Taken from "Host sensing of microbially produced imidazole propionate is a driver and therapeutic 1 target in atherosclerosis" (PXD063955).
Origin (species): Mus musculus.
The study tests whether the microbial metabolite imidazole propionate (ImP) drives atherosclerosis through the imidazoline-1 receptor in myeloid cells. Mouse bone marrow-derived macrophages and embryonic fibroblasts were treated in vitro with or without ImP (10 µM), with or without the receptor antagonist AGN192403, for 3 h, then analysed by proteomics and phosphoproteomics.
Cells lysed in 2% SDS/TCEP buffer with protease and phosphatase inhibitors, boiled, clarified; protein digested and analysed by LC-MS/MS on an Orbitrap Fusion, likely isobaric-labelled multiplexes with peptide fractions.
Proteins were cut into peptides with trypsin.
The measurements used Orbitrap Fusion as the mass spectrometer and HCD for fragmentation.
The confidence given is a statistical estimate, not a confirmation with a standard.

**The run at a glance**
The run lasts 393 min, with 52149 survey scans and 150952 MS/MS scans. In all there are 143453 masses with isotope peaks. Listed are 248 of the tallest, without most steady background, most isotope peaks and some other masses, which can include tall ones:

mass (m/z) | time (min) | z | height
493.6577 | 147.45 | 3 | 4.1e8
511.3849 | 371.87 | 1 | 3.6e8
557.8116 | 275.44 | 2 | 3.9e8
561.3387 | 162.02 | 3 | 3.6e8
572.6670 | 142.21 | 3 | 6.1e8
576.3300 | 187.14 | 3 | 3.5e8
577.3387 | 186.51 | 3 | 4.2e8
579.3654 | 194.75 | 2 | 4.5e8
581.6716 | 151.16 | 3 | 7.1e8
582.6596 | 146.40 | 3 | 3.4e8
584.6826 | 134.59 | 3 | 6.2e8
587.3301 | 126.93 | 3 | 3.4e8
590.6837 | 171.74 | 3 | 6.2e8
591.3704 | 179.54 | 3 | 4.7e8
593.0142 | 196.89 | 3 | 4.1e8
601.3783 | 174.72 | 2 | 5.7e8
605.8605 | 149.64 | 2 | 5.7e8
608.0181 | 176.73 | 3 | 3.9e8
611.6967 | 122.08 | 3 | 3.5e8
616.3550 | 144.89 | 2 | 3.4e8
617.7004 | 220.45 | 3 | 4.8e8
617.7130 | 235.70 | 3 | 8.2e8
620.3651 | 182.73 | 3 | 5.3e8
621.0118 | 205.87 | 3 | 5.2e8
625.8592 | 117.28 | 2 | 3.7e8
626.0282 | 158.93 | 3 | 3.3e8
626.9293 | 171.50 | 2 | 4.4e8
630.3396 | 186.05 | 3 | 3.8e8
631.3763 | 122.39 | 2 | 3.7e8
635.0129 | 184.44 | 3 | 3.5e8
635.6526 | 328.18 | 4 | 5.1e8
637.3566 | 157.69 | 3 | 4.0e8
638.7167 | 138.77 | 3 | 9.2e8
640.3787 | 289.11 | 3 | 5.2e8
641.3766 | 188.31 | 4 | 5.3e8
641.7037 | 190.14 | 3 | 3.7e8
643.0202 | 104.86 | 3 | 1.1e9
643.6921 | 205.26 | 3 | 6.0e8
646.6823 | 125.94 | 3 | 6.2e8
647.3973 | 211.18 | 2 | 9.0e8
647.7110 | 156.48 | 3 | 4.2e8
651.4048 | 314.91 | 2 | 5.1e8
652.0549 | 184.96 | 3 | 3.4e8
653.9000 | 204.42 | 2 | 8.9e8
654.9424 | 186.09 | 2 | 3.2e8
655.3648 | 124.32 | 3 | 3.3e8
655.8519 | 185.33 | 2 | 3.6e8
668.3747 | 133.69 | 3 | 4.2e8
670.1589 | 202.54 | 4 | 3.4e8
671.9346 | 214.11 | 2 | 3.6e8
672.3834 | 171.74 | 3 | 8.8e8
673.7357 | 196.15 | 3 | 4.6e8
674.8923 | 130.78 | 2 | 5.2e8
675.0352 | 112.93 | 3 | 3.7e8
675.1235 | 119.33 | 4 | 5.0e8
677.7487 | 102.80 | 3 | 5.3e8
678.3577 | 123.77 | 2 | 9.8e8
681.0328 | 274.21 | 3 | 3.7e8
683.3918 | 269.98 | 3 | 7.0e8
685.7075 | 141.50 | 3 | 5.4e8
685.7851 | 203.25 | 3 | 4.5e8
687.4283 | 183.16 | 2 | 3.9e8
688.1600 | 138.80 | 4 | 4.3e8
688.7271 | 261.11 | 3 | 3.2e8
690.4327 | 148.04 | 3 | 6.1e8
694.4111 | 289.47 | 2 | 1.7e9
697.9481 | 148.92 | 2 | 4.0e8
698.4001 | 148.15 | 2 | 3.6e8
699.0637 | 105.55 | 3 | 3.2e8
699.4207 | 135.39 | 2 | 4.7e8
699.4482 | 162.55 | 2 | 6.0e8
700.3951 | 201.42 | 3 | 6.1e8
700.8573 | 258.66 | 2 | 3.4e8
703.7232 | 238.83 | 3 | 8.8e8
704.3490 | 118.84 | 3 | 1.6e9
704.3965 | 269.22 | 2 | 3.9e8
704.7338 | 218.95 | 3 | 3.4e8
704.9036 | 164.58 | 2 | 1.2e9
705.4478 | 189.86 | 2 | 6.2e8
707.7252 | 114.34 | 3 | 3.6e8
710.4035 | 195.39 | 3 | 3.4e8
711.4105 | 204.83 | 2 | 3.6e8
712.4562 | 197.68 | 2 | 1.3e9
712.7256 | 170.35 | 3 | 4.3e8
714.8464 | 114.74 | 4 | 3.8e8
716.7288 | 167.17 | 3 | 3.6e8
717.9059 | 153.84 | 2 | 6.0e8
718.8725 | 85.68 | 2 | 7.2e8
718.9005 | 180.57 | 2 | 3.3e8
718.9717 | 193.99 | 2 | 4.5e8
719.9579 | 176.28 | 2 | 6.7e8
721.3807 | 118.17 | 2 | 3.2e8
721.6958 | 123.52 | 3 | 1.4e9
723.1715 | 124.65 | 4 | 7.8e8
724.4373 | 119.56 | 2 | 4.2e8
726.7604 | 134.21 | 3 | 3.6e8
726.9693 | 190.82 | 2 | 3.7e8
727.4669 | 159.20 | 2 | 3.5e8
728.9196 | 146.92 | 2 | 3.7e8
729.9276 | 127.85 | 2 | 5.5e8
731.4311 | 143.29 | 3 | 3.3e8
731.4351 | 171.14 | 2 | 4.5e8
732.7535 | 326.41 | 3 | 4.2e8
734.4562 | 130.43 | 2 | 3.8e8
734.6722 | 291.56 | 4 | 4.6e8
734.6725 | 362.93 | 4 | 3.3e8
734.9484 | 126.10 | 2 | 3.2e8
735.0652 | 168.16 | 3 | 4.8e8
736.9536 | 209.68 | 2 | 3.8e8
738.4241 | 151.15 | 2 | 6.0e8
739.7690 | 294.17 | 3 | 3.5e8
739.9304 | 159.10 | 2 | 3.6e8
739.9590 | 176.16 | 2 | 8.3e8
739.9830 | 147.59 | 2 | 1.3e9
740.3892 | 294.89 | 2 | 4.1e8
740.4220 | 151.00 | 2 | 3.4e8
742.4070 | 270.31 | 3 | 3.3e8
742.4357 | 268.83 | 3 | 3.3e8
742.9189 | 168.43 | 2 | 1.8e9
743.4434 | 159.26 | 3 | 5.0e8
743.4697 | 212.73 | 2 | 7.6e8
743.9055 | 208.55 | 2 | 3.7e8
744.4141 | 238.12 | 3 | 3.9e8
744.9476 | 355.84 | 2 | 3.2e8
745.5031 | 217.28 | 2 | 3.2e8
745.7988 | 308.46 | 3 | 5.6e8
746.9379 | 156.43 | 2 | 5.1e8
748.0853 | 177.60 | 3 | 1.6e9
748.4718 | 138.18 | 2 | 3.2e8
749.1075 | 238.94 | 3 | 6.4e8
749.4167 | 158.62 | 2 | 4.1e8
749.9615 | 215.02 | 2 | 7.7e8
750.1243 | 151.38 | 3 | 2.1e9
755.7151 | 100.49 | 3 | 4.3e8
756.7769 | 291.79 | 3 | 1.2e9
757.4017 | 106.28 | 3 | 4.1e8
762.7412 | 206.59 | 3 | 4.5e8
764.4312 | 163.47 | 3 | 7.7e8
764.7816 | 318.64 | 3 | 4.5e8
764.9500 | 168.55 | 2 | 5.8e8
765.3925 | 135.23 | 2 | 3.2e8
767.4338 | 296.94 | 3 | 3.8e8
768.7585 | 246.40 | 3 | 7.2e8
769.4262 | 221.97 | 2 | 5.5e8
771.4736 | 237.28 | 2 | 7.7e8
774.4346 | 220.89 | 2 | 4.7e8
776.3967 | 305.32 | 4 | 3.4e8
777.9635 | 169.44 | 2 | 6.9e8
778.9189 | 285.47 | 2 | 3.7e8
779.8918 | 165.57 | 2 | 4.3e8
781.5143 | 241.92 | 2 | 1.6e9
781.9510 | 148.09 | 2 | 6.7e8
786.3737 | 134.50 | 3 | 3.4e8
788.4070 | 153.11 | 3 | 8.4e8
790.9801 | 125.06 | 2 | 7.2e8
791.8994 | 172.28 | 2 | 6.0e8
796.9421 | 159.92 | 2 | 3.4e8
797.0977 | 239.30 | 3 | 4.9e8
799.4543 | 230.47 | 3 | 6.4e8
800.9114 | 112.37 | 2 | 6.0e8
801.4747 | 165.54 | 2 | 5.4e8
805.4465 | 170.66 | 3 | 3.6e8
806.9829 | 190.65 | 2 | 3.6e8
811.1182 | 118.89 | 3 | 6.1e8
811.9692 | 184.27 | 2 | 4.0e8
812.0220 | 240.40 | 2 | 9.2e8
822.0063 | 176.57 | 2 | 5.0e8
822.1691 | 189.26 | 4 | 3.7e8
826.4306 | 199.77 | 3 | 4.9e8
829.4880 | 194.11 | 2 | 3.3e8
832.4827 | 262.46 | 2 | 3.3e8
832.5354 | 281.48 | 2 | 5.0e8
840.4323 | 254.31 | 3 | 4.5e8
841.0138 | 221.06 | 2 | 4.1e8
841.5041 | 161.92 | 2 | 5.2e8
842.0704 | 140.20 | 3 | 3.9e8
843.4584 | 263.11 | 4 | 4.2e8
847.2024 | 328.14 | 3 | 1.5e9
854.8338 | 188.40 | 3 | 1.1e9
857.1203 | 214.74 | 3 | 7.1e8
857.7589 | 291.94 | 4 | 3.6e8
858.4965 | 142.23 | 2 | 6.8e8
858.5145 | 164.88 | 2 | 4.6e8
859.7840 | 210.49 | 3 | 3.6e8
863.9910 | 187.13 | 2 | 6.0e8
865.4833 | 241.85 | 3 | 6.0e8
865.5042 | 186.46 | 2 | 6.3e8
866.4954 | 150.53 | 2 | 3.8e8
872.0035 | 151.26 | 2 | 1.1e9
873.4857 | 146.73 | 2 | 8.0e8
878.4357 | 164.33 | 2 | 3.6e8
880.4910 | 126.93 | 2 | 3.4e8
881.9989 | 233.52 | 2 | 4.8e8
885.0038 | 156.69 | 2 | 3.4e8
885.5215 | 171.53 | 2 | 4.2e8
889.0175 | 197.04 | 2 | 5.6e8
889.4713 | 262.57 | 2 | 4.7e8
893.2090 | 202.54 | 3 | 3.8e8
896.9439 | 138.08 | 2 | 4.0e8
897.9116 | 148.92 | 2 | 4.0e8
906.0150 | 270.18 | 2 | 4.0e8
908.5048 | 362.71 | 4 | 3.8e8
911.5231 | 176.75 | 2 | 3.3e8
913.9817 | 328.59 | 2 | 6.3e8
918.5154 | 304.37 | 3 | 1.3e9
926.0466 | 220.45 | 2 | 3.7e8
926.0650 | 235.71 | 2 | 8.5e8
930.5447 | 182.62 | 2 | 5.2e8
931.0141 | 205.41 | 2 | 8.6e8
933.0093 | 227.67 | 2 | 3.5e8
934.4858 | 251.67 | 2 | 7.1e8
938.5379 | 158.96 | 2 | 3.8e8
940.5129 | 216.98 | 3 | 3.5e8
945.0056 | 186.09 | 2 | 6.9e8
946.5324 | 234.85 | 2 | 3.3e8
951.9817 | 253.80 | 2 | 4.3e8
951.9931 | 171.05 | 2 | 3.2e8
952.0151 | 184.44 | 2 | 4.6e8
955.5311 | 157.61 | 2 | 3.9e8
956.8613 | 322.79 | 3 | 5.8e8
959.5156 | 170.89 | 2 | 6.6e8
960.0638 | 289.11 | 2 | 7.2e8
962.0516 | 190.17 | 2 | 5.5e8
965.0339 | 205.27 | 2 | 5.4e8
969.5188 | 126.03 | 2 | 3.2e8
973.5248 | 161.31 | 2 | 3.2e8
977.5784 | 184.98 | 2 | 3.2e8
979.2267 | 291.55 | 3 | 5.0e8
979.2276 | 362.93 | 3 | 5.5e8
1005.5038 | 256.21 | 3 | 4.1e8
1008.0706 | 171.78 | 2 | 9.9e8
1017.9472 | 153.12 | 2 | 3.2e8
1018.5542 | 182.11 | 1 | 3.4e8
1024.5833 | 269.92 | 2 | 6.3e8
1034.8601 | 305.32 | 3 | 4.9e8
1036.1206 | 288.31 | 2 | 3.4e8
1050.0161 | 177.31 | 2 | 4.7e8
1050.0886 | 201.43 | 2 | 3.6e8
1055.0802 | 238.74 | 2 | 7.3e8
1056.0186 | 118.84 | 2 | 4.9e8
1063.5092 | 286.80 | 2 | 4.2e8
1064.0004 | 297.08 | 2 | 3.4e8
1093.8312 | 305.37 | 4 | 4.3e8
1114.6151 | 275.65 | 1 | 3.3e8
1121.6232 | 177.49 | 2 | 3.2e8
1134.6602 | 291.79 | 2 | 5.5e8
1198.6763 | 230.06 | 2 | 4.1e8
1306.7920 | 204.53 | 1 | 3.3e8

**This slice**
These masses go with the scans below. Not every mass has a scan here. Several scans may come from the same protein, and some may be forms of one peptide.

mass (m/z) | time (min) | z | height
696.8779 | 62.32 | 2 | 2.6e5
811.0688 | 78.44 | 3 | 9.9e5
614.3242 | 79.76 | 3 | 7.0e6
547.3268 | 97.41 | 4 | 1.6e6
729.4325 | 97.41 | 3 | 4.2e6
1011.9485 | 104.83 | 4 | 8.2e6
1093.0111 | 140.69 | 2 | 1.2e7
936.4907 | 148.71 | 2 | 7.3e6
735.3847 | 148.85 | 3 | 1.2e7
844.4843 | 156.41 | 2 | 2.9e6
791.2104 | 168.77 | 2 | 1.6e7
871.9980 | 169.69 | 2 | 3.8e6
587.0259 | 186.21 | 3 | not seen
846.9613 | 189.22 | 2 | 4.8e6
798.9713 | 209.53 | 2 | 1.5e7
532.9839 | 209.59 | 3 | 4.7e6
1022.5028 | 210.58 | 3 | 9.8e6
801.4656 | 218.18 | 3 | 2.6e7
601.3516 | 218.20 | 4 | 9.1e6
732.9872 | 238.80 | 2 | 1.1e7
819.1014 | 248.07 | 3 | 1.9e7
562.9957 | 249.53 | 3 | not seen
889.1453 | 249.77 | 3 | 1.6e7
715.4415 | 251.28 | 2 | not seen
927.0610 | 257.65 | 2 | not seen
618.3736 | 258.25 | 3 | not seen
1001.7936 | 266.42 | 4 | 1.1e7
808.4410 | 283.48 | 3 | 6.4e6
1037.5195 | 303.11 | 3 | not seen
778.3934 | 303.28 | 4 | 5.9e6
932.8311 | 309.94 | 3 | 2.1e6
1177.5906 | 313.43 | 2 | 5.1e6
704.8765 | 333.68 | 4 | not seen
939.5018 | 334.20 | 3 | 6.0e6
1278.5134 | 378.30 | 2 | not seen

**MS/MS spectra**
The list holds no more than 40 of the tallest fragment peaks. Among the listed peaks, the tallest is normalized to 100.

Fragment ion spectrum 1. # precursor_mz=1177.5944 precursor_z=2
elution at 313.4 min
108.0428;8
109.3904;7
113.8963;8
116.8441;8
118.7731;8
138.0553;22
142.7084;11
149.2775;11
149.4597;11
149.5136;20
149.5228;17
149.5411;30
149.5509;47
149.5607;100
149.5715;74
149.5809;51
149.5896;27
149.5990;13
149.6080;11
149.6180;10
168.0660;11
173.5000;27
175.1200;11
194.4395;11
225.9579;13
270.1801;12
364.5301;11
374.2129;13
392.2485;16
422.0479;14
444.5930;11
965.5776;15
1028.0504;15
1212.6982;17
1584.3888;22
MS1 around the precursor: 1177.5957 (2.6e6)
Matches: no reliable match

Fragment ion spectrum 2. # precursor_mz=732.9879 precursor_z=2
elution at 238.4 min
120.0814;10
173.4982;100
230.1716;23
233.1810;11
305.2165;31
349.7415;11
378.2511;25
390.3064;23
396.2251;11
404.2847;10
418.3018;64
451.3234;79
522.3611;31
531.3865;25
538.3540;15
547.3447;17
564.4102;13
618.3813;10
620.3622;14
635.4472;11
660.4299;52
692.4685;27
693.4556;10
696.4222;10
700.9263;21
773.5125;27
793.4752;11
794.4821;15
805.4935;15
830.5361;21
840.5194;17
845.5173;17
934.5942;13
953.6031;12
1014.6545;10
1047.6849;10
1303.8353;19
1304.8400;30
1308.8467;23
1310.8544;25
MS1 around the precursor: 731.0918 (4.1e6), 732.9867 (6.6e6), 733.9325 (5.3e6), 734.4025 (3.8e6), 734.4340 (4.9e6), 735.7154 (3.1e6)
Matches:
1. (+304.21)-LIEIGLAK(+304.21), firm
Peak annotations:
m/z 305.2165: whole tag
m/z 390.3064: a1+
m/z 418.3018: b1+
m/z 451.3234: y1+
m/z 522.3611: y2+
m/z 531.3865: b2+
m/z 635.4472: y3+
m/z 660.4299: b3+
m/z 692.4685: y4+
m/z 773.5125: b4+
m/z 830.5361: b5+
m/z 934.5942: y6+
m/z 1014.6545: b7+
m/z 1047.6849: y7+

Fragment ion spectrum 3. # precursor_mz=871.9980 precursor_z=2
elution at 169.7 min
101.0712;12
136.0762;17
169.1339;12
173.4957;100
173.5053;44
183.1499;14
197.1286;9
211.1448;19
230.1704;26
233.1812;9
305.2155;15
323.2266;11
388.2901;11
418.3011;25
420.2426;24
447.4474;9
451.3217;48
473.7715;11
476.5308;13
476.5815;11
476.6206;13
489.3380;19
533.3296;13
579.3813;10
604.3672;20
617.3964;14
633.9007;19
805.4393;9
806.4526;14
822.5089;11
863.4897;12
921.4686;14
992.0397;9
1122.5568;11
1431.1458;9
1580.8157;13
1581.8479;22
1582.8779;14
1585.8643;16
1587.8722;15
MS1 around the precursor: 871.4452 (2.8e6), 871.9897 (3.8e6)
Matches: unassigned

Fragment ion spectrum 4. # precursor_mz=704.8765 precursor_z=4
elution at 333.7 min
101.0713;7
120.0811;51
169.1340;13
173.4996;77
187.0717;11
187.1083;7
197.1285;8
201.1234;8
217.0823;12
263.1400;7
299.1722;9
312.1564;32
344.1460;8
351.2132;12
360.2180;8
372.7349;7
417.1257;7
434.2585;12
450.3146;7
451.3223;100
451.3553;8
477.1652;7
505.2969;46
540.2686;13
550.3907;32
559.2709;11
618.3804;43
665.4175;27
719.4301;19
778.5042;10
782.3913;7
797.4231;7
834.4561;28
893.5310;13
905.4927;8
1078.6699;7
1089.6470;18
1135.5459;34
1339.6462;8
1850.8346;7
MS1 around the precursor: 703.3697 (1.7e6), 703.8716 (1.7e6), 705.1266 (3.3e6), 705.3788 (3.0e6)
Matches:
1. (+304.21)-EALTDADDFGLQFPVDLDVK(+304.21), firm
Peak annotations:
m/z 101.0713: immonium Q
m/z 120.0811: immonium F
m/z 169.1340: internal-PV-CO
m/z 187.0717: internal-DA
m/z 197.1285: internal-PV
m/z 217.0823: internal-TD
m/z 299.1722: internal-GLQ
m/z 312.1564: internal-PVD
m/z 344.1460: internal-DLD
m/z 417.1257: internal-DADD
m/z 434.2585: b1+
m/z 451.3223: y1+
m/z 505.2969: b2+
m/z 540.2686: internal-PVDLD
m/z 550.3907: y2+
m/z 618.3804: b3+
m/z 665.4175: y3+
m/z 719.4301: b4+
m/z 778.5042: y4+
m/z 834.4561: b5+
m/z 893.5310: y5+
m/z 905.4927: b6+
m/z 1089.6470: y7+
m/z 1135.5459: b8+
m/z 1339.6462: b10+

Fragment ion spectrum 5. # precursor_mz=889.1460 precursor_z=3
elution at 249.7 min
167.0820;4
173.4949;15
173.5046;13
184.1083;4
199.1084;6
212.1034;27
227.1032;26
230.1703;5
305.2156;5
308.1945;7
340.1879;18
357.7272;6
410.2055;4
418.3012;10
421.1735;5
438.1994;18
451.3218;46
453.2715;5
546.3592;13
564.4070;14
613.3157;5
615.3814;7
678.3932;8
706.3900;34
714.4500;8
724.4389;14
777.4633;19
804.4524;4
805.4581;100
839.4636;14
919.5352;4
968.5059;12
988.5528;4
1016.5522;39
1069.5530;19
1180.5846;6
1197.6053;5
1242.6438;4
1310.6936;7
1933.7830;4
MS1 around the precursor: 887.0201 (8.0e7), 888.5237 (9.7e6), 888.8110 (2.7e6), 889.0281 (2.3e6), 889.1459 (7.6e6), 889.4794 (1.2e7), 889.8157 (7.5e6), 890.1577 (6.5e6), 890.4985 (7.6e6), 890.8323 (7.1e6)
Matches:
1. (+304.21)-LQC(+57.02)VPNPELLQTEDC(+57.02)LK(+304.21), firm
Peak annotations:
m/z 184.1083: internal-PN-CO
m/z 199.1084: internal-PE-CO
m/z 212.1034: internal-PN
m/z 227.1032: internal-PE
m/z 305.2156: whole tag
m/z 340.1879: internal-PEL
m/z 418.3012: b1+
m/z 438.1994: internal-PNPE
m/z 451.3218: y1+
m/z 453.2715: internal-PELL
m/z 546.3592: b2+
m/z 564.4070: y2+
m/z 678.3932: a3+
m/z 706.3900: b3+
m/z 724.4389: y3+
m/z 777.4633: a4+
m/z 805.4581: b4+
m/z 839.4636: y4+
m/z 968.5059: y5+
m/z 988.5528: a6+
m/z 1016.5522: b6+
m/z 1069.5530: y6+
m/z 1180.5846: y7-NH3+
m/z 1197.6053: y7+
m/z 1242.6438: b8+
m/z 1310.6936: y8+

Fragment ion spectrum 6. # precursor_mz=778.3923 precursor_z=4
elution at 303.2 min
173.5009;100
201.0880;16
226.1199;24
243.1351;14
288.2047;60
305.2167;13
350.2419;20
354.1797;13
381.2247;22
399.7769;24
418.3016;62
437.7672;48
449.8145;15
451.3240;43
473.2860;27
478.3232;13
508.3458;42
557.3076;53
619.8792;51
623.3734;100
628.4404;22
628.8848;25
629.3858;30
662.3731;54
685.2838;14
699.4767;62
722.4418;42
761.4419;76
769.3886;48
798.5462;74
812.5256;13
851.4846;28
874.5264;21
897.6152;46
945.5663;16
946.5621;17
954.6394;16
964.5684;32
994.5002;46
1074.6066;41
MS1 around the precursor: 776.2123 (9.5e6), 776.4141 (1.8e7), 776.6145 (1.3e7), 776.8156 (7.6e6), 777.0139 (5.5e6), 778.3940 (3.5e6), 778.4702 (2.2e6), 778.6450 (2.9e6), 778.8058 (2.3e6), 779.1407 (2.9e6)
Matches:
1. (+304.21)-DLEVLAEIASSPAGQTDDPGAPDGPDLR, good
Peak annotations:
m/z 226.1199: internal-PAG
m/z 288.2047: y2+
m/z 305.2167: whole tag
m/z 354.1797: internal-PAGQ
m/z 557.3076: y5+
m/z 662.3731: b3+
m/z 761.4419: b4+
m/z 769.3886: y7+
m/z 874.5264: b5+
m/z 945.5663: b6+
m/z 946.5621: b6+ isotope
m/z 994.5002: y10+
m/z 1074.6066: b7+

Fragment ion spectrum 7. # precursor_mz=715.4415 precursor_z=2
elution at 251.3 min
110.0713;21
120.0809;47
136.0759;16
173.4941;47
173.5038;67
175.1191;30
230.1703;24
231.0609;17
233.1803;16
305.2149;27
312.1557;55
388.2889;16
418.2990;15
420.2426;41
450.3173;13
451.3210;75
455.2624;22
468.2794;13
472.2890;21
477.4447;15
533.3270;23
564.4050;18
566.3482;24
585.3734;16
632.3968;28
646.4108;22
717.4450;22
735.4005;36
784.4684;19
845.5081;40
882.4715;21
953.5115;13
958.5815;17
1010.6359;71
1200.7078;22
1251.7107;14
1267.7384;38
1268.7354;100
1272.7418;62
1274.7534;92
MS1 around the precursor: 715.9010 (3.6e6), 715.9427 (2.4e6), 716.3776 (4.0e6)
Matches:
1. (+304.21)-DLLAQLPSLR, firm
Peak annotations:
m/z 175.1191: y1+
m/z 305.2149: whole tag
m/z 420.2426: b1+
m/z 455.2624: y4-NH3+
m/z 472.2890: y4+
m/z 533.3270: b2+
m/z 585.3734: y5+
m/z 646.4108: b3+
m/z 717.4450: b4+
m/z 784.4684: y7+
m/z 845.5081: b5+
m/z 1010.6359: y9+

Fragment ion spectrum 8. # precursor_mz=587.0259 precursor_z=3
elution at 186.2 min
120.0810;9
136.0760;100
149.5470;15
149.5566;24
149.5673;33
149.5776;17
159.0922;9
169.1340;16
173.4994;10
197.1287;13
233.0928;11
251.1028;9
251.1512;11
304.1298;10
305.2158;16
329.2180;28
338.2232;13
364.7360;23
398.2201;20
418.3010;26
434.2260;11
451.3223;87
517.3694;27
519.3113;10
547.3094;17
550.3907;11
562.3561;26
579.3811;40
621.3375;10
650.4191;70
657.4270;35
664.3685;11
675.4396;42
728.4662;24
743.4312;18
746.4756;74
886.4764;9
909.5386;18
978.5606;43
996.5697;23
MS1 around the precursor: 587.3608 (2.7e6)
Matches:
1. (+304.21)-LVASAYSIAQK(+304.21), firm
Peak annotations:
m/z 136.0760: immonium Y
m/z 233.0928: internal-YS-H2O
m/z 251.1028: internal-YS
m/z 305.2158: whole tag
m/z 418.3010: b1+
m/z 451.3223: y1+
m/z 517.3694: b2+
m/z 562.3561: y2-NH3+
m/z 579.3811: y2+
m/z 650.4191: y3+
m/z 657.4270: b4-H2O+
m/z 675.4396: b4+
m/z 728.4662: b5-H2O+
m/z 746.4756: b5+
m/z 909.5386: b6+
m/z 978.5606: b7-H2O+
m/z 996.5697: b7+

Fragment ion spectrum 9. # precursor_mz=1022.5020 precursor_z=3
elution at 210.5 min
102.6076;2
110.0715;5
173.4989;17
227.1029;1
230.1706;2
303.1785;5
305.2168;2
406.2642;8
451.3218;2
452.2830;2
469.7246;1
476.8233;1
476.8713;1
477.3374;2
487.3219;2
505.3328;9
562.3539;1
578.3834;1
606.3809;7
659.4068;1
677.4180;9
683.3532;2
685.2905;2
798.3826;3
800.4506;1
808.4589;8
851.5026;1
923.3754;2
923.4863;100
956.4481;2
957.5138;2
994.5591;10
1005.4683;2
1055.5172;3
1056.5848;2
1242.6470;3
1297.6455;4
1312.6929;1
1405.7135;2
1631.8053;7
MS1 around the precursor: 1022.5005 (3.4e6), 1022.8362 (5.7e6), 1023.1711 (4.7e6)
Matches:
1. (+304.21)-FAC(+57.02)N(+0.98)GTVIEHPEYGEVIQLQGDQR, firm
Peak annotations:
m/z 110.0715: immonium H
m/z 303.1785: y2+
m/z 305.2168: whole tag
m/z 452.2830: b1+
m/z 683.3532: b3+
m/z 798.3826: b4+
m/z 956.4481: b6+
m/z 957.5138: y8+
m/z 1005.4683: b15++
m/z 1055.5172: b7+
m/z 1056.5848: y9+
m/z 1242.6470: y11+
m/z 1297.6455: b9+
m/z 1405.7135: y12+
m/z 1631.8053: y14+

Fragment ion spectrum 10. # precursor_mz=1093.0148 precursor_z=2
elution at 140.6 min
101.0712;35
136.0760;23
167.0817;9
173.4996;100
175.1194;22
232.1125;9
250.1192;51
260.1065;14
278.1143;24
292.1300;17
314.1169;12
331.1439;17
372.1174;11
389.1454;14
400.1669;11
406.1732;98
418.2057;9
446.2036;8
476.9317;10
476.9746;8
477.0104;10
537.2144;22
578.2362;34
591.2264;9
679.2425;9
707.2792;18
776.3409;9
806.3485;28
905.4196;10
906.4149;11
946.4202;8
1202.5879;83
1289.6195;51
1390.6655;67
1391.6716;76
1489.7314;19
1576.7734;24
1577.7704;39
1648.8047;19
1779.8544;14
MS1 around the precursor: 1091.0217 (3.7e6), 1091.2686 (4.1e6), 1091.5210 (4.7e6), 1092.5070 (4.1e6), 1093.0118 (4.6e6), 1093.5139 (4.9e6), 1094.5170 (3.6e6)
Matches: no reliable match

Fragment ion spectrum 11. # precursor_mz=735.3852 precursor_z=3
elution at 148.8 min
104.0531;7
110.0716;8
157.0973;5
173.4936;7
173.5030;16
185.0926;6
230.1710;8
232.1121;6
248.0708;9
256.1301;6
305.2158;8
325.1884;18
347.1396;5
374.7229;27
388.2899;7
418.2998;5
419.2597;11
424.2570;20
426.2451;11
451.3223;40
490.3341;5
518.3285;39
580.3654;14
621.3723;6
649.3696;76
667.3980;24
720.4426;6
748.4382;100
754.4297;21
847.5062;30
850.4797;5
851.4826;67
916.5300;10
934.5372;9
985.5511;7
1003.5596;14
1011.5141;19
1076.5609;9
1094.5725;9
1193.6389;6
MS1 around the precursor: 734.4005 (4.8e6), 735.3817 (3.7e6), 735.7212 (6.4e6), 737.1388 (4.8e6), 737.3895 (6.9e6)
Matches:
1. (+304.21)-NVMVVSC(+57.02)VC(+57.02)PSSEK(+304.21), firm
Peak annotations:
m/z 104.0531: immonium M
m/z 157.0973: internal-PS-CO
m/z 185.0926: internal-PS
m/z 248.0708: internal-SC(+57.02)
m/z 305.2158: whole tag
m/z 347.1396: internal-VSC(+57.02)
m/z 419.2597: b1+
m/z 426.2451: y5++
m/z 451.3223: y1+
m/z 490.3341: a2+
m/z 518.3285: b2+
m/z 580.3654: y2+
m/z 621.3723: a3+
m/z 649.3696: b3+
m/z 667.3980: y3+
m/z 720.4426: a4+
m/z 748.4382: b4+
m/z 754.4297: y4+
m/z 847.5062: b5+
m/z 851.4826: y5+
m/z 916.5300: b6-H2O+
m/z 934.5372: b6+
m/z 1011.5141: y6+
m/z 1076.5609: b7-H2O+
m/z 1094.5725: b7+
m/z 1193.6389: b8+

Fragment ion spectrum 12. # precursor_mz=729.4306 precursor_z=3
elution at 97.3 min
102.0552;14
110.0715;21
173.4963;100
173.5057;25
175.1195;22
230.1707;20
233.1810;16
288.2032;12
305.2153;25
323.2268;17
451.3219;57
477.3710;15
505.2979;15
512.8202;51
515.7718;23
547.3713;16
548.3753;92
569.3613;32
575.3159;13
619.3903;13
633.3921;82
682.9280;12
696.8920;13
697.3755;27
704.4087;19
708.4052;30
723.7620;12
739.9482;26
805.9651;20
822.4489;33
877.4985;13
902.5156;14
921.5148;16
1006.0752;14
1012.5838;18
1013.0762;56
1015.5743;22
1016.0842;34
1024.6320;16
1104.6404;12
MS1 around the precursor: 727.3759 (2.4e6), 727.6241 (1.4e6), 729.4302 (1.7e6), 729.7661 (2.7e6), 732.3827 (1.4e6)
Matches:
1. (+304.21)-GK(+304.21)TEIQVNC(+57.02)PK(+304.21), firm
Peak annotations:
m/z 102.0552: immonium E
m/z 305.2153: whole tag
m/z 451.3219: y1+
m/z 512.8202: b4++
m/z 548.3753: y2+
m/z 569.3613: b5++
m/z 633.3921: b6++
m/z 682.9280: b7++
m/z 708.4052: y3+
m/z 723.7620: p-NH3+++
m/z 739.9482: b8++
m/z 822.4489: y4+
m/z 921.5148: y5+
m/z 1024.6320: b4+

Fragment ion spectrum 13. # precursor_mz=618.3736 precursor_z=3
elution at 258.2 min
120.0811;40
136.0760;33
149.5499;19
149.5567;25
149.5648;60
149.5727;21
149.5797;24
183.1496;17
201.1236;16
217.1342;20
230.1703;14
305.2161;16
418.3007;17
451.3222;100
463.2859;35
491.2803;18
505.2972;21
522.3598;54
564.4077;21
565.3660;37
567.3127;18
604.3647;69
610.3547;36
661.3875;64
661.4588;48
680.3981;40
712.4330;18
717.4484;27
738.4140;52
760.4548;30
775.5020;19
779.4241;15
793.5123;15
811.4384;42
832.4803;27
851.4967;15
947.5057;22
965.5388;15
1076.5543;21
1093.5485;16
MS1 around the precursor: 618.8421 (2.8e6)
Matches:
1. (+304.21)-SAFQINLNPLK(+304.21), good
Peak annotations:
m/z 120.0811: immonium F
m/z 305.2161: whole tag
m/z 451.3222: y1+
m/z 463.2859: b2+
m/z 564.4077: y2+
m/z 610.3547: b3+
m/z 661.4588: y3+
m/z 738.4140: b4+
m/z 775.5020: y4+
m/z 851.4967: b5+
m/z 965.5388: b6+

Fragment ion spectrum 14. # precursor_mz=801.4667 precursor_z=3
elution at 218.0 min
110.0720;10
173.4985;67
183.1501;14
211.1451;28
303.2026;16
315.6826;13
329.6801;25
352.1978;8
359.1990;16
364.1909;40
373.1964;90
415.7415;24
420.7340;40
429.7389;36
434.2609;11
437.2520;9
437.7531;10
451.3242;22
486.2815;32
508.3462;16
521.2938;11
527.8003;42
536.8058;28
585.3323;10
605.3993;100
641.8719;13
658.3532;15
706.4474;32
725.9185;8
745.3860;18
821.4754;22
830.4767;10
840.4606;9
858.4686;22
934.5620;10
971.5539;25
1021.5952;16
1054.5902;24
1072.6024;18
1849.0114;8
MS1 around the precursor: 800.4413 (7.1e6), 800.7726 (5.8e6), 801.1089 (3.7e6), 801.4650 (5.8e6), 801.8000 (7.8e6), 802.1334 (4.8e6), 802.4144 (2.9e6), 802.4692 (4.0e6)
Matches:
1. (+304.21)-ESHSILTPLVSLDTPGK(+304.21), firm
Peak annotations:
m/z 110.0720: immonium H
m/z 183.1501: internal-PL-CO
m/z 211.1451: internal-PL
m/z 303.2026: y3++
m/z 329.6801: b3++
m/z 364.1909: b4-H2O++
m/z 373.1964: b4++
m/z 420.7340: b5-H2O++
m/z 429.7389: b5++
m/z 434.2609: b1+
m/z 451.3242: y1+
m/z 486.2815: b6++
m/z 508.3462: y2+
m/z 521.2938: b2+
m/z 527.8003: b7-H2O++
m/z 536.8058: b7++
m/z 585.3323: b8++
m/z 605.3993: y3+
m/z 641.8719: b9++
m/z 658.3532: b3+
m/z 706.4474: y4+
m/z 725.9185: b11-H2O++
m/z 745.3860: b4+
m/z 821.4754: y5+
m/z 830.4767: a5+
m/z 840.4606: b5-H2O+
m/z 858.4686: b5+
m/z 934.5620: y6+
m/z 971.5539: b6+
m/z 1021.5952: y7+
m/z 1054.5902: b7-H2O+
m/z 1072.6024: b7+

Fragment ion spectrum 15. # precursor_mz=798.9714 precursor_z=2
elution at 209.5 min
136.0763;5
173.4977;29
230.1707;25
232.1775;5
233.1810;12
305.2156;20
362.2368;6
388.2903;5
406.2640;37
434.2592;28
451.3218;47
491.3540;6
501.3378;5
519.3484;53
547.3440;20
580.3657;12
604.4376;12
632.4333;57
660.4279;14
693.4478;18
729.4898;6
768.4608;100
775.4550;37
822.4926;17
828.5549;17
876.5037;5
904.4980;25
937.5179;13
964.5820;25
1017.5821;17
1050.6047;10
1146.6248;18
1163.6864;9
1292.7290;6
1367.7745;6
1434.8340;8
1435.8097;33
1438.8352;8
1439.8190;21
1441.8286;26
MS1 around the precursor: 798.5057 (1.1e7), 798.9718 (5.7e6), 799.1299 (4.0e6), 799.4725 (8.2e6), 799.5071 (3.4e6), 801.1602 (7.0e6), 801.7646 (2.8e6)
Matches:
1. (+304.21)-EILDHFSK(+304.21), good
Peak annotations:
m/z 305.2156: whole tag
m/z 406.2640: a1+
m/z 434.2592: b1+
m/z 451.3218: y1+
m/z 519.3484: a2+
m/z 547.3440: b2+
m/z 632.4333: a3+
m/z 660.4279: b3+
m/z 775.4550: b4+
m/z 822.4926: y4+
m/z 937.5179: y5+
m/z 1050.6047: y6+
m/z 1146.6248: b7+
m/z 1163.6864: y7+
Probable co-eluting peptide: (+304.21)-TLLPVPGYK(+304.21), 2+, precursor 798.50. Ions: b4+ 729.4898, y4+ 768.4608, b5+ 828.5549, y6+ 964.5820

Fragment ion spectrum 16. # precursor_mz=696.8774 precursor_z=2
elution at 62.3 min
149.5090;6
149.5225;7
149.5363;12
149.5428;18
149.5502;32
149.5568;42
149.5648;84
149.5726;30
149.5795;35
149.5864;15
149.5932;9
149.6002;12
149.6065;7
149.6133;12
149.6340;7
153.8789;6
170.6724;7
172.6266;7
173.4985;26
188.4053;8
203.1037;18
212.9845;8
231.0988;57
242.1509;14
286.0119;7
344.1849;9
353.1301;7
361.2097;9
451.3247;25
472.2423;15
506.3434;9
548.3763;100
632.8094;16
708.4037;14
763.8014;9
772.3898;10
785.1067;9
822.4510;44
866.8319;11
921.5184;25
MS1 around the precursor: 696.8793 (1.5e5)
Compared with scan 12, the neutral mass is about 793.53 Da lighter. Shared peaks include that scan's y1+, y2+, y3+, y4+ and y5+. Shifted by that mass: scan 12's b4+ to 231.0988 (b2+ here).
Matches:
1. TEIQVNC(+57.02)PK(+304.21), firm
Peak annotations:
m/z 203.1037: a2+
m/z 231.0988: b2+
m/z 344.1849: b3+
m/z 451.3247: y1+
m/z 472.2423: b4+
m/z 548.3763: y2+
m/z 708.4037: y3+
m/z 822.4510: y4+
m/z 921.5184: y5+

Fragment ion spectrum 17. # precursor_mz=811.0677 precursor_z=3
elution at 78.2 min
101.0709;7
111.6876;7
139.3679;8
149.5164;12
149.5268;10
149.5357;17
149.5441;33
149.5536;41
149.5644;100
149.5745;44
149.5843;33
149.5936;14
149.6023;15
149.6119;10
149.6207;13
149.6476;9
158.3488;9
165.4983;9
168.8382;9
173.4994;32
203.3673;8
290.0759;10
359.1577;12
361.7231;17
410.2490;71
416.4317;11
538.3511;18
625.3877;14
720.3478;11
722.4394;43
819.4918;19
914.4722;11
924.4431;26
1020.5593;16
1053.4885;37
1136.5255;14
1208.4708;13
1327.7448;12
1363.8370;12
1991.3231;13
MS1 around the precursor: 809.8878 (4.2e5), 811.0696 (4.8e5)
Matches:
1. (+304.21)-SGSDC(+57.02)LETQESGGPPSSK(+304.21), good
Peak annotations:
m/z 101.0709: immonium Q
m/z 359.1577: internal-ETQ
m/z 361.7231: y4++
m/z 410.2490: y5++
m/z 538.3511: y2+
m/z 625.3877: y3+
m/z 722.4394: y4+
m/z 819.4918: y5+
m/z 924.4431: b6+
m/z 1020.5593: y8+
m/z 1053.4885: b7+
m/z 1136.5255: b8-H2O+

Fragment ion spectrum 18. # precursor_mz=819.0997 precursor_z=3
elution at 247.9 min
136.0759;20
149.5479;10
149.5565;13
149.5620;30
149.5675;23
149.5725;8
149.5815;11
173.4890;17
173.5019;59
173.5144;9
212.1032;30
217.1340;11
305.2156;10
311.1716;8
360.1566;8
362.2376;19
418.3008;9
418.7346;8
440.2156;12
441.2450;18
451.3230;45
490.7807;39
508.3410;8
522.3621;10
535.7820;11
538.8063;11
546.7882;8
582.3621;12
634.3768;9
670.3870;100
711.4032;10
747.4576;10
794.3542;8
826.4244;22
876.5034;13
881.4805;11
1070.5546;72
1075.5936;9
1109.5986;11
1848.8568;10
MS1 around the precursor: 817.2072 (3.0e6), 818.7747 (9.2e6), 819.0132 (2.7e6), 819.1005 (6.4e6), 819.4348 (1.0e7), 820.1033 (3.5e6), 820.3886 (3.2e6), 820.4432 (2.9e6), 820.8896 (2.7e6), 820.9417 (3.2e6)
Matches:
1. (+304.21)-GPPNPNVEYIPFDEMK(+304.21), firm
Peak annotations:
m/z 136.0759: immonium Y
m/z 212.1032: internal-PN
m/z 305.2156: whole tag
m/z 311.1716: internal-PNV
m/z 360.1566: internal-PFD
m/z 362.2376: b1+
m/z 440.2156: internal-PNVE
m/z 451.3230: y1+
m/z 535.7820: y6++
m/z 582.3621: y2+
m/z 670.3870: b4+
m/z 711.4032: y3+
m/z 826.4244: y4+
m/z 881.4805: b6+
m/z 1070.5546: y6+
m/z 1109.5986: b8+
Probable co-eluting peptide: (+304.21)-DLTLEQAYSYTVENAK(+304.21), 3+, precursor 818.44. Ions: y2+ 522.3621, b3+ 634.3768, b4+ 747.4576, b5+ 876.5034, b7+ 1075.5936

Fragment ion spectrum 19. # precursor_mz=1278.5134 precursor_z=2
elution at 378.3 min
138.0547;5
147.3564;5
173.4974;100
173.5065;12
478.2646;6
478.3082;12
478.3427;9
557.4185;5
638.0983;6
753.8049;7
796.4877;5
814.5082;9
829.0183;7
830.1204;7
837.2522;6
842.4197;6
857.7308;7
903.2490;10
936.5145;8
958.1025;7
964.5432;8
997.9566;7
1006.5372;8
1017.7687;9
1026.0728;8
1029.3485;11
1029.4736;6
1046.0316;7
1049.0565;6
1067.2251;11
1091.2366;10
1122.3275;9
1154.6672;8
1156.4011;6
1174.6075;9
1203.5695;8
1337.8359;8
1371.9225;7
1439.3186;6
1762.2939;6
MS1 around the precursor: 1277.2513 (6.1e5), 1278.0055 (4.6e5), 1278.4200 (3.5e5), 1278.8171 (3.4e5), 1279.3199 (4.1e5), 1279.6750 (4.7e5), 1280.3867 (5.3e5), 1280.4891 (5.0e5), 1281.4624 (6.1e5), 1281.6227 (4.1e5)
Matches: unknown

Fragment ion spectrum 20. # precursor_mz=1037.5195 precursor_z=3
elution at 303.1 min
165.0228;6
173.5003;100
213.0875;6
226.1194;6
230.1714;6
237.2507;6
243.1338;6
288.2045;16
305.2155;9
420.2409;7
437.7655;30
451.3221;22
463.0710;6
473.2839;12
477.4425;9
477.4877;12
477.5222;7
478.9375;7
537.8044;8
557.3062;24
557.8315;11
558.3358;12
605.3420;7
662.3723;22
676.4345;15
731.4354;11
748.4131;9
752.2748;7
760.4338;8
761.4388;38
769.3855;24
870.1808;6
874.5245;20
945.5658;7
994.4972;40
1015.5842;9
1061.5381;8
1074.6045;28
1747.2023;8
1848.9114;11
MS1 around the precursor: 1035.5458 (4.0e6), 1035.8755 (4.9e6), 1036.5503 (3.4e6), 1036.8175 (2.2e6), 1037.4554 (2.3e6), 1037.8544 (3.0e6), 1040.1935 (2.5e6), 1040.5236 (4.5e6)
The same neutral mass as scan 6, at another charge and at about the same time. The peaks in common include that scan's b4+, b5+, b6+, b7+, y2+, y5+, y7+ and y10+.
Matches:
1. (+304.21)-DLEVLAEIASSPAGQTDDPGAPDGPDLR, good
Peak annotations:
m/z 226.1194: internal-PAG
m/z 288.2045: y2+
m/z 305.2155: whole tag
m/z 420.2409: b1+
m/z 557.3062: y5+
m/z 662.3723: b3+
m/z 761.4388: b4+
m/z 769.3855: y7+
m/z 874.5245: b5+
m/z 945.5658: b6+
m/z 994.4972: y10+
m/z 1074.6045: b7+

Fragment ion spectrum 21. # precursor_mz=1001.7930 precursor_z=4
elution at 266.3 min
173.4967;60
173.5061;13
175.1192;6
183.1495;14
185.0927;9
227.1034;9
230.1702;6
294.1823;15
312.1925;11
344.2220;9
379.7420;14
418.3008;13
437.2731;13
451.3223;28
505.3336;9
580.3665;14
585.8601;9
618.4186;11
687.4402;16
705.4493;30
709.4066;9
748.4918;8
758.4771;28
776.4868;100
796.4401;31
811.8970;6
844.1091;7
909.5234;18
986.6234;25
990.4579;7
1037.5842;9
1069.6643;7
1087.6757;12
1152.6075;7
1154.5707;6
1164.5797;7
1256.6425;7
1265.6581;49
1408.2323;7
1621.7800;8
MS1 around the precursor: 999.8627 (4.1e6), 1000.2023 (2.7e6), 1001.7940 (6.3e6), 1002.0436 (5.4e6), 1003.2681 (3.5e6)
Matches:
1. (+304.21)-LSLSAPLTTN(+0.98)GLPESTDSK(+304.21)DSELQLSEEK(+304.21) with an M+1 precursor, good
Peak annotations:
m/z 227.1034: internal-PE
m/z 294.1823: internal-PLT-H2O
m/z 312.1925: internal-PLT
m/z 418.3008: b1+
m/z 451.3223: y1+
m/z 505.3336: b2+
m/z 580.3665: y2+
m/z 618.4186: b3+
m/z 687.4402: b4-H2O+
m/z 705.4493: b4+
m/z 709.4066: y3+
m/z 748.4918: a5+
m/z 758.4771: b5-H2O+
m/z 776.4868: b5+
m/z 796.4401: y4+
m/z 844.1091: y17+++
m/z 909.5234: y5+
m/z 986.6234: b7+
m/z 1037.5842: y6+
m/z 1069.6643: b8-H2O+
m/z 1087.6757: b8+
m/z 1152.6075: y15++
m/z 1265.6581: y17++
m/z 1408.2323: y20++

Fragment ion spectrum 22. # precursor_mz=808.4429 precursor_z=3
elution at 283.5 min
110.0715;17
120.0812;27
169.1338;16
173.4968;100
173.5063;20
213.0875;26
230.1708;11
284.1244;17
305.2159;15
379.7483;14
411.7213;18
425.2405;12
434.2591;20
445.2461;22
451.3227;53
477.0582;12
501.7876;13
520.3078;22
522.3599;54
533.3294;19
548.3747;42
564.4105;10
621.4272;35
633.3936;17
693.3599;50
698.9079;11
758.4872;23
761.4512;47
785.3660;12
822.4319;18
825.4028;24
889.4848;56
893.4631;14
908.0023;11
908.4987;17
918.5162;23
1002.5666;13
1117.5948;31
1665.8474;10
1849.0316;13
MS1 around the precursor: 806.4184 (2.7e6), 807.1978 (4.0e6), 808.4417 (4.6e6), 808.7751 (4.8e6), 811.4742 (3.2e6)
Matches:
1. (+304.21)-EVC(+57.02)PVLDQFLC(+57.02)HVAK(+304.21), firm
Peak annotations:
m/z 110.0715: immonium H
m/z 120.0812: immonium F
m/z 305.2159: whole tag
m/z 379.7483: y4++
m/z 425.2405: internal-PVLD
m/z 434.2591: b1+
m/z 451.3227: y1+
m/z 522.3599: y2+
m/z 533.3294: b2+
m/z 621.4272: y3+
m/z 693.3599: b3+
m/z 758.4872: y4+
m/z 889.4848: b5+
m/z 918.5162: y5+
m/z 1002.5666: b6+
m/z 1117.5948: b7+
m/z 1665.8474: b11+

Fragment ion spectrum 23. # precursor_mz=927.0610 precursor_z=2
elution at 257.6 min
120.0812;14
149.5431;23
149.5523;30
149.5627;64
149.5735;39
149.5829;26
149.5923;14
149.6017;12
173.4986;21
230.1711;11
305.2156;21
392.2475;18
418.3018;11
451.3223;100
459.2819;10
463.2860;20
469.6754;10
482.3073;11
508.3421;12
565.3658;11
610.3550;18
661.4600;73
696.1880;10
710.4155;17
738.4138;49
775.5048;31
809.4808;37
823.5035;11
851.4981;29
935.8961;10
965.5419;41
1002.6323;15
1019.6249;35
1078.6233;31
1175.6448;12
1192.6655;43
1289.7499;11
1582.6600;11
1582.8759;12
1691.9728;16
The same neutral mass as scan 13, at another charge. The peaks in common include that scan's b2+, b3+, b4+, b5+, b6+, y1+, y3+ and y4+.
Matches:
1. (+304.21)-SAFQINLNPLK(+304.21), firm
Peak annotations:
m/z 120.0812: immonium F
m/z 305.2156: whole tag
m/z 392.2475: b1+
m/z 451.3223: y1+
m/z 463.2860: b2+
m/z 610.3550: b3+
m/z 661.4600: y3+
m/z 710.4155: a4+
m/z 738.4138: b4+
m/z 775.5048: y4+
m/z 823.5035: a5+
m/z 851.4981: b5+
m/z 965.5419: b6+
m/z 1002.6323: y6+
m/z 1078.6233: b7+
m/z 1175.6448: b8-NH3+
m/z 1192.6655: b8+

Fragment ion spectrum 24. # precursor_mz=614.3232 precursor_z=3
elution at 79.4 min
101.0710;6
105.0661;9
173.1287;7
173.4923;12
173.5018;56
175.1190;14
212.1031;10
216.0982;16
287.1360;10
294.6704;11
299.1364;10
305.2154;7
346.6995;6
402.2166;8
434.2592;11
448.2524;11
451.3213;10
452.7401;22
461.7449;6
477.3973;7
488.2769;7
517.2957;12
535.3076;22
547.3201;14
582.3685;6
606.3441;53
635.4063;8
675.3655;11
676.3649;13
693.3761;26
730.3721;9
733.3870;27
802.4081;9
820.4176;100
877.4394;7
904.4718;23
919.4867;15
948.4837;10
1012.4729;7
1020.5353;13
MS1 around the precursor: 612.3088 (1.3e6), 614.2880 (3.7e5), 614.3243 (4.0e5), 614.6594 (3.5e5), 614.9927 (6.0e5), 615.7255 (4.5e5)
Matches:
1. (+304.21)-ETASQTVSGEVSSVR, firm
Peak annotations:
m/z 101.0710: immonium Q
m/z 175.1190: y1+
m/z 216.0982: internal-SQ
m/z 287.1360: internal-ASQ
m/z 305.2154: whole tag
m/z 434.2592: b1+
m/z 448.2524: y4+
m/z 517.2957: b2-H2O+
m/z 535.3076: b2+
m/z 547.3201: y5+
m/z 606.3441: b3+
m/z 675.3655: b4-H2O+
m/z 676.3649: y6+
m/z 693.3761: b4+
m/z 733.3870: y7+
m/z 802.4081: y8-H2O+
m/z 820.4176: y8+
m/z 904.4718: b6-H2O+
m/z 919.4867: y9+
m/z 1020.5353: y10+

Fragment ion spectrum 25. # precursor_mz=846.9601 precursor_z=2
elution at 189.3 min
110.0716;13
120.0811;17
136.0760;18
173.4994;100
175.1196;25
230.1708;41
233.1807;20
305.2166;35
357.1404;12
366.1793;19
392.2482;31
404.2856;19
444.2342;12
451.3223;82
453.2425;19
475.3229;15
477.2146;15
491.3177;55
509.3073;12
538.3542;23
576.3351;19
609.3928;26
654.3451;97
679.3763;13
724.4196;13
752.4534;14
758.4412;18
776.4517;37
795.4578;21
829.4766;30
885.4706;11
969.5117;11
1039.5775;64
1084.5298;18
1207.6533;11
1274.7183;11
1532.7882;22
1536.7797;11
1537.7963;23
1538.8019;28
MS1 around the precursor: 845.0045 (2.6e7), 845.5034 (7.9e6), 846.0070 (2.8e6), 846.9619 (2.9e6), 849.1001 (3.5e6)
Matches:
1. (+304.21)-SFDPFADASK(+304.21), firm
Peak annotations:
m/z 120.0811: immonium F
m/z 305.2166: whole tag
m/z 392.2482: b1+
m/z 451.3223: y1+
m/z 538.3542: y2+
m/z 609.3928: y3+
m/z 654.3451: b3+
m/z 724.4196: y4+
m/z 795.4578: y5+
m/z 969.5117: b6+
m/z 1039.5775: y7+
m/z 1084.5298: b7+

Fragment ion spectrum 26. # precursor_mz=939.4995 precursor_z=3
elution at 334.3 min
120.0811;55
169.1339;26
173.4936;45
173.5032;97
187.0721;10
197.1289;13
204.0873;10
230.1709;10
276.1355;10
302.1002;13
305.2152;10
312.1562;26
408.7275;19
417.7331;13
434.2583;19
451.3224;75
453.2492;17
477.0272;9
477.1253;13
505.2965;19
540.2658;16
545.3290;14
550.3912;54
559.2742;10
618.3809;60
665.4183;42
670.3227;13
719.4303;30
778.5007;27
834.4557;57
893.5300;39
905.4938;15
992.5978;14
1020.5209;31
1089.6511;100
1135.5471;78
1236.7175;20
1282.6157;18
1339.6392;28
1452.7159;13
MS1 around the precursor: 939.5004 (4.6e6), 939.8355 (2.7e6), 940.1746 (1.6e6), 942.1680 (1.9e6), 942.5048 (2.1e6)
The same neutral mass as scan 4, in a different charge state. The peaks in common include that scan's b8+, b10+, y1+, y2+, y3+, y4+, y5+ and y7+.
Matches:
1. (+304.21)-EALTDADDFGLQFPVDLDVK(+304.21), firm
Peak annotations:
m/z 120.0811: immonium F
m/z 169.1339: internal-PV-CO
m/z 187.0721: internal-DA
m/z 197.1289: internal-PV
m/z 276.1355: internal-QF
m/z 302.1002: internal-DAD
m/z 305.2152: whole tag
m/z 312.1562: internal-PVD
m/z 434.2583: b1+
m/z 451.3224: y1+
m/z 505.2965: b2+
m/z 540.2658: internal-PVDLD
m/z 545.3290: y7++
m/z 550.3912: y2+
m/z 618.3809: b3+
m/z 665.4183: y3+
m/z 719.4303: b4+
m/z 778.5007: y4+
m/z 834.4557: b5+
m/z 893.5300: y5+
m/z 905.4938: b6+
m/z 992.5978: y6+
m/z 1020.5209: b7+
m/z 1089.6511: y7+
m/z 1135.5471: b8+
m/z 1236.7175: y8+
m/z 1282.6157: b9+
m/z 1339.6392: b10+
m/z 1452.7159: b11+

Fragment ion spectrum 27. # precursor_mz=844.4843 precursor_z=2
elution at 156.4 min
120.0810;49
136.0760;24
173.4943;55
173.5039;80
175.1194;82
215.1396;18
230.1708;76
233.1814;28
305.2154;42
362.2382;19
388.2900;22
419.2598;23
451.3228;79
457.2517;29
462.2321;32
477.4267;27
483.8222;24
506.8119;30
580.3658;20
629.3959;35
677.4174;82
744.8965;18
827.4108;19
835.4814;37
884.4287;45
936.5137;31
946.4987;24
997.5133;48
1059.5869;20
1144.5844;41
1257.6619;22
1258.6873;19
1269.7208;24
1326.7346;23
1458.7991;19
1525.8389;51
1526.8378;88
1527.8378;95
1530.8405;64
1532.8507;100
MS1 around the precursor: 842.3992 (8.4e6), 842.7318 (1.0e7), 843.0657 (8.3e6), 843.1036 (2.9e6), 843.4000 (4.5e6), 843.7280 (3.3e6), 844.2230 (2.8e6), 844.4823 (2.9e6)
Matches:
1. (+304.21)-GGPILGNVTISAER, good
Peak annotations:
m/z 175.1194: y1+
m/z 305.2154: whole tag
m/z 362.2382: b1+
m/z 419.2598: b2+
m/z 462.2321: y4+
m/z 629.3959: b4+
m/z 835.4814: p-H2O++
m/z 946.4987: y9+
m/z 1059.5869: y10+
m/z 1269.7208: y12+
m/z 1326.7346: y13+

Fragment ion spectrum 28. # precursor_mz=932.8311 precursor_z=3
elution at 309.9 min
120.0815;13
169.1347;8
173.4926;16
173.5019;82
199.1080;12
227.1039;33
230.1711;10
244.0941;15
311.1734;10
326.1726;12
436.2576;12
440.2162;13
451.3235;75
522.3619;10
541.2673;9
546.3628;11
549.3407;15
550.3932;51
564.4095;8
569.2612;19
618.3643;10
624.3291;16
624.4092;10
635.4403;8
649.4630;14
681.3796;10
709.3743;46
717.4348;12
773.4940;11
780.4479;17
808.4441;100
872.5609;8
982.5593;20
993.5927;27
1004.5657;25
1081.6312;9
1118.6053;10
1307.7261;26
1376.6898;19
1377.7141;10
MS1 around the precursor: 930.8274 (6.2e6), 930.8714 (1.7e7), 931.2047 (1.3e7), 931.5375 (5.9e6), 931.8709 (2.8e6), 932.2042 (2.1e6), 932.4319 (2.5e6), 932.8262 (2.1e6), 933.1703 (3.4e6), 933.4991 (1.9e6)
Matches:
1. (+304.21)-MLC(+57.02)VPVNEEIPEVSDMVVK(+304.21), firm
Peak annotations:
m/z 199.1080: internal-PE-CO
m/z 227.1039: internal-PE
m/z 244.0941: internal-NE
m/z 311.1734: internal-PVN
m/z 326.1726: internal-PEV
m/z 436.2576: b1+
m/z 440.2162: internal-PVNE
m/z 451.3235: y1+
m/z 549.3407: b2+
m/z 550.3932: y2+
m/z 569.2612: internal-PVNEE
m/z 649.4630: y3+
m/z 681.3796: a3+
m/z 709.3743: b3+
m/z 780.4479: a4+
m/z 808.4441: b4+
m/z 982.5593: y6+
m/z 1004.5657: b6+
m/z 1081.6312: y7+
m/z 1118.6053: b7+
m/z 1307.7261: y9+
m/z 1376.6898: b9+

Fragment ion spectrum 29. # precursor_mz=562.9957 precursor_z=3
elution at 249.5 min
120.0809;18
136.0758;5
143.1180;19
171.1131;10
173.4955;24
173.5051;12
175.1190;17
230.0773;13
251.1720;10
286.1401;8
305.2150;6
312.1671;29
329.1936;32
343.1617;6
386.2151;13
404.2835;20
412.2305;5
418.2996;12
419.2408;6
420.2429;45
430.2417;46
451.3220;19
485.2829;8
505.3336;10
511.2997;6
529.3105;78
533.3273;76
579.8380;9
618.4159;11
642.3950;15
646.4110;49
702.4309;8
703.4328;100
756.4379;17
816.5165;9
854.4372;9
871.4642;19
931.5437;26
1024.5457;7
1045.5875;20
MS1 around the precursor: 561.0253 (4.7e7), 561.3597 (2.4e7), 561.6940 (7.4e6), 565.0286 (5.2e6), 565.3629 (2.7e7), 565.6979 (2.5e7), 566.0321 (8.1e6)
Matches:
1. (+304.21)-DLIGIDNLVTPGR, firm
Peak annotations:
m/z 143.1180: internal-IG-CO
m/z 171.1131: internal-IG
m/z 175.1190: y1+
m/z 230.0773: internal-DN
m/z 286.1401: internal-GID
m/z 305.2150: whole tag
m/z 312.1671: y3-NH3+
m/z 329.1936: y3+
m/z 343.1617: internal-IDN
m/z 412.2305: y4-H2O+
m/z 420.2429: b1+
m/z 430.2417: y4+
m/z 505.3336: a2+
m/z 511.2997: y5-H2O+
m/z 529.3105: y5+
m/z 533.3273: b2+
m/z 618.4159: a3+
m/z 642.3950: y6+
m/z 646.4110: b3+
m/z 703.4328: b4+
m/z 756.4379: y7+
m/z 816.5165: b5+
m/z 854.4372: y8-NH3+
m/z 871.4642: y8+
m/z 931.5437: b6+
m/z 1024.5457: y10-NH3+
m/z 1045.5875: b7+

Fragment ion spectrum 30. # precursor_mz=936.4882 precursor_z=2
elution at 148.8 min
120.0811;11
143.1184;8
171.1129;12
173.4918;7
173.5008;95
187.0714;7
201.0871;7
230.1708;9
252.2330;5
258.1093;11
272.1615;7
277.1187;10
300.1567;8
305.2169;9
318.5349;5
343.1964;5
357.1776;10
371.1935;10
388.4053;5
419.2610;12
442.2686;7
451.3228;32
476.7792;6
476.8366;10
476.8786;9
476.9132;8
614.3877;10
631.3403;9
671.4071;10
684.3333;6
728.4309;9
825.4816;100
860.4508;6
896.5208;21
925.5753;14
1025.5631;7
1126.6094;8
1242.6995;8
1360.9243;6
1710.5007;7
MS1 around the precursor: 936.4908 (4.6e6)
Matches:
1. VAEGIFETEAPGGYK(+304.21), firm
Peak annotations:
m/z 120.0811: immonium F
m/z 143.1184: a2+
m/z 171.1129: b2+
m/z 187.0714: internal-EG
m/z 201.0871: internal-AE
m/z 258.1093: internal-AEG
m/z 272.1615: a3+
m/z 277.1187: internal-FE
m/z 300.1567: b3+
m/z 305.2169: whole tag
m/z 357.1776: b4+
m/z 371.1935: internal-AEGI
m/z 451.3228: y1+
m/z 614.3877: y2+
m/z 671.4071: y3+
m/z 728.4309: y4+
m/z 825.4816: y5+
m/z 896.5208: y6+
m/z 1025.5631: y7+
m/z 1126.6094: y8+

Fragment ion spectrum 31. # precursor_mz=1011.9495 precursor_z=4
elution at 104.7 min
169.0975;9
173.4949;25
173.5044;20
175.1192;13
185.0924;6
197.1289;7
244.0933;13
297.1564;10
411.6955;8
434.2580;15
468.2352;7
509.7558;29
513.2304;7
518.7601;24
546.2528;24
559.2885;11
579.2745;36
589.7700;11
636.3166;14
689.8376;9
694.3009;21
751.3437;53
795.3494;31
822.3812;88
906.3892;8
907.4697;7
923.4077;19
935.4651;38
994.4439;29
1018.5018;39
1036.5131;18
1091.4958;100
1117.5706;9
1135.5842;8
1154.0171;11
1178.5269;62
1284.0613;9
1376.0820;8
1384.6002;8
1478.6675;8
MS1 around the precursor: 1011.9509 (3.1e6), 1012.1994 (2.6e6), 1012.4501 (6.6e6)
Matches:
1. (+304.21)-ESDDALTVNEETSEESHQMEGSGVSPAQTDSTSER with an M+1 precursor, good
Peak annotations:
m/z 169.0975: internal-PA
m/z 175.1192: y1+
m/z 185.0924: internal-SP
m/z 244.0933: internal-NE
m/z 297.1564: internal-PAQ
m/z 434.2580: b1+
m/z 513.2304: internal-PAQTD
m/z 546.2528: y10++
m/z 579.2745: y5+
m/z 589.7700: y11++
m/z 636.3166: b3+
m/z 694.3009: y6+
m/z 751.3437: b4+
m/z 795.3494: y7+
m/z 822.3812: b5+
m/z 906.3892: y8-NH3+
m/z 907.4697: a6+
m/z 923.4077: y8+
m/z 935.4651: b6+
m/z 994.4439: y9+
m/z 1018.5018: b7-H2O+
m/z 1036.5131: b7+
m/z 1091.4958: y10+
m/z 1117.5706: b8-H2O+
m/z 1135.5842: b8+
m/z 1178.5269: y11+
m/z 1478.6675: y15+

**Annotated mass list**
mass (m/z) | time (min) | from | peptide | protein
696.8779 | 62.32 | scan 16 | TEIQVNC(+57.02)PK(+304.21) | Sypl1
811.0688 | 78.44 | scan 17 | (+304.21)-SGSDC(+57.02)LETQESGGPPSSK(+304.21) | Ppp4r2
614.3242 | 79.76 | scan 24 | (+304.21)-ETASQTVSGEVSSVR | Ppp4r2
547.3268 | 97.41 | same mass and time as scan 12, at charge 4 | (+304.21)-GK(+304.21)TEIQVNC(+57.02)PK(+304.21) | Sypl1
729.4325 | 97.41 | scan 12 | (+304.21)-GK(+304.21)TEIQVNC(+57.02)PK(+304.21) | Sypl1
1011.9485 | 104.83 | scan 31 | (+304.21)-ESDDALTVNEETSEESHQMEGSGVSPAQTDSTSER with an M+1 precursor | Ppp4r2
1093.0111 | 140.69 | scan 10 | unknown | -
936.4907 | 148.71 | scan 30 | VAEGIFETEAPGGYK(+304.21) | Glod4
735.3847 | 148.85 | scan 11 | (+304.21)-NVMVVSC(+57.02)VC(+57.02)PSSEK(+304.21) | Ppp4r2
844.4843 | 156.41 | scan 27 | (+304.21)-GGPILGNVTISAER | Mzt2
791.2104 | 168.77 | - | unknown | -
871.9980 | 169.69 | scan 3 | unknown | -
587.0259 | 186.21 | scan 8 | (+304.21)-LVASAYSIAQK(+304.21) | Bpnt1
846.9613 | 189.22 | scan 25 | (+304.21)-SFDPFADASK(+304.21) | Eif1
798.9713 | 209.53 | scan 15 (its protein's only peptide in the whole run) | (+304.21)-EILDHFSK(+304.21) | Hsd17b2 (rests on one peptide)
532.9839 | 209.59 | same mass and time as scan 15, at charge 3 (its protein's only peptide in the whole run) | (+304.21)-EILDHFSK(+304.21) | Hsd17b2 (rests on one peptide)
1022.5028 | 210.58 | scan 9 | (+304.21)-FAC(+57.02)N(+0.98)GTVIEHPEYGEVIQLQGDQR | Eif1 (or a close relative)
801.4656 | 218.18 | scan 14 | (+304.21)-ESHSILTPLVSLDTPGK(+304.21) | Glod4
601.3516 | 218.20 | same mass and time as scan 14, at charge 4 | (+304.21)-ESHSILTPLVSLDTPGK(+304.21) | Glod4
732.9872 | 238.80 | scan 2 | (+304.21)-LIEIGLAK(+304.21) | Eif1
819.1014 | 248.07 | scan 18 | (+304.21)-GPPNPNVEYIPFDEMK(+304.21) | Ppp4r2
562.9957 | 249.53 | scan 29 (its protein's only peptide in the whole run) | (+304.21)-DLIGIDNLVTPGR | Farp1 (rests on one peptide)
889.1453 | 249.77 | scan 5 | (+304.21)-LQC(+57.02)VPNPELLQTEDC(+57.02)LK(+304.21) | Vac14
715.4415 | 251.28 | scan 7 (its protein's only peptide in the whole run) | (+304.21)-DLLAQLPSLR | Tpbg (rests on one peptide)
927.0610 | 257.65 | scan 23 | (+304.21)-SAFQINLNPLK(+304.21) | Sypl1
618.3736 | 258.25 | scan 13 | (+304.21)-SAFQINLNPLK(+304.21) | Sypl1
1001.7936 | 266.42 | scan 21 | (+304.21)-LSLSAPLTTN(+0.98)GLPESTDSK(+304.21)DSELQLSEEK(+304.21) with an M+1 precursor | Ppp4r2
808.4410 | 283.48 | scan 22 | (+304.21)-EVC(+57.02)PVLDQFLC(+57.02)HVAK(+304.21) | Ppp4r2
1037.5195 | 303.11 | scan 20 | (+304.21)-DLEVLAEIASSPAGQTDDPGAPDGPDLR | Vac14
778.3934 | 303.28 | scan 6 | (+304.21)-DLEVLAEIASSPAGQTDDPGAPDGPDLR | Vac14
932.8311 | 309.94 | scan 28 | (+304.21)-MLC(+57.02)VPVNEEIPEVSDMVVK(+304.21) | Rabgef1
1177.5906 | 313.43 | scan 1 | unknown | -
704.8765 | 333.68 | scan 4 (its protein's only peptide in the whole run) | (+304.21)-EALTDADDFGLQFPVDLDVK(+304.21) | Plscr3 (rests on one peptide)
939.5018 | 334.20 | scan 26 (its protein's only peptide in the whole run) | (+304.21)-EALTDADDFGLQFPVDLDVK(+304.21) | Plscr3 (rests on one peptide)
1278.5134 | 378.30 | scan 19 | unknown | -

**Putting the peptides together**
- Scans 2, 9 and 25: 3 peptides of Eukaryotic translation initiation factor 1 (Eif1, P48024). These scans cover residues 9-18, 67-90 and 97-104 of its 113 residues. 1 of the peptides could also come from a close relative.
- Scans 5, 6 and 20: 2 peptides of Protein VAC14 homolog (Vac14, Q80WQ2). These scans cover residues 462-489 and 717-733 of its 782 residues.
- Scans 11, 17, 18, 21, 22, 24 and 31: 7 peptides of Serine/threonine-protein phosphatase 4 regulatory subunit 2 (Ppp4r2, Q0VGB7). These scans cover residues 20-34, 69-84, 128-141, 182-210, 258-272, 330-364 and 373-390 of its 417 residues.
- Scans 12, 13, 16 and 23: 3 peptides of Synaptophysin-like protein 1 (Sypl1, O09117). These scans cover residues 20-30 and 56-66 of its 261 residues.
- Scans 14 and 30: 2 peptides of Glyoxalase domain-containing protein 4 (Glod4, Q9CPV4). These scans cover residues 110-124 and 221-237 of its 298 residues.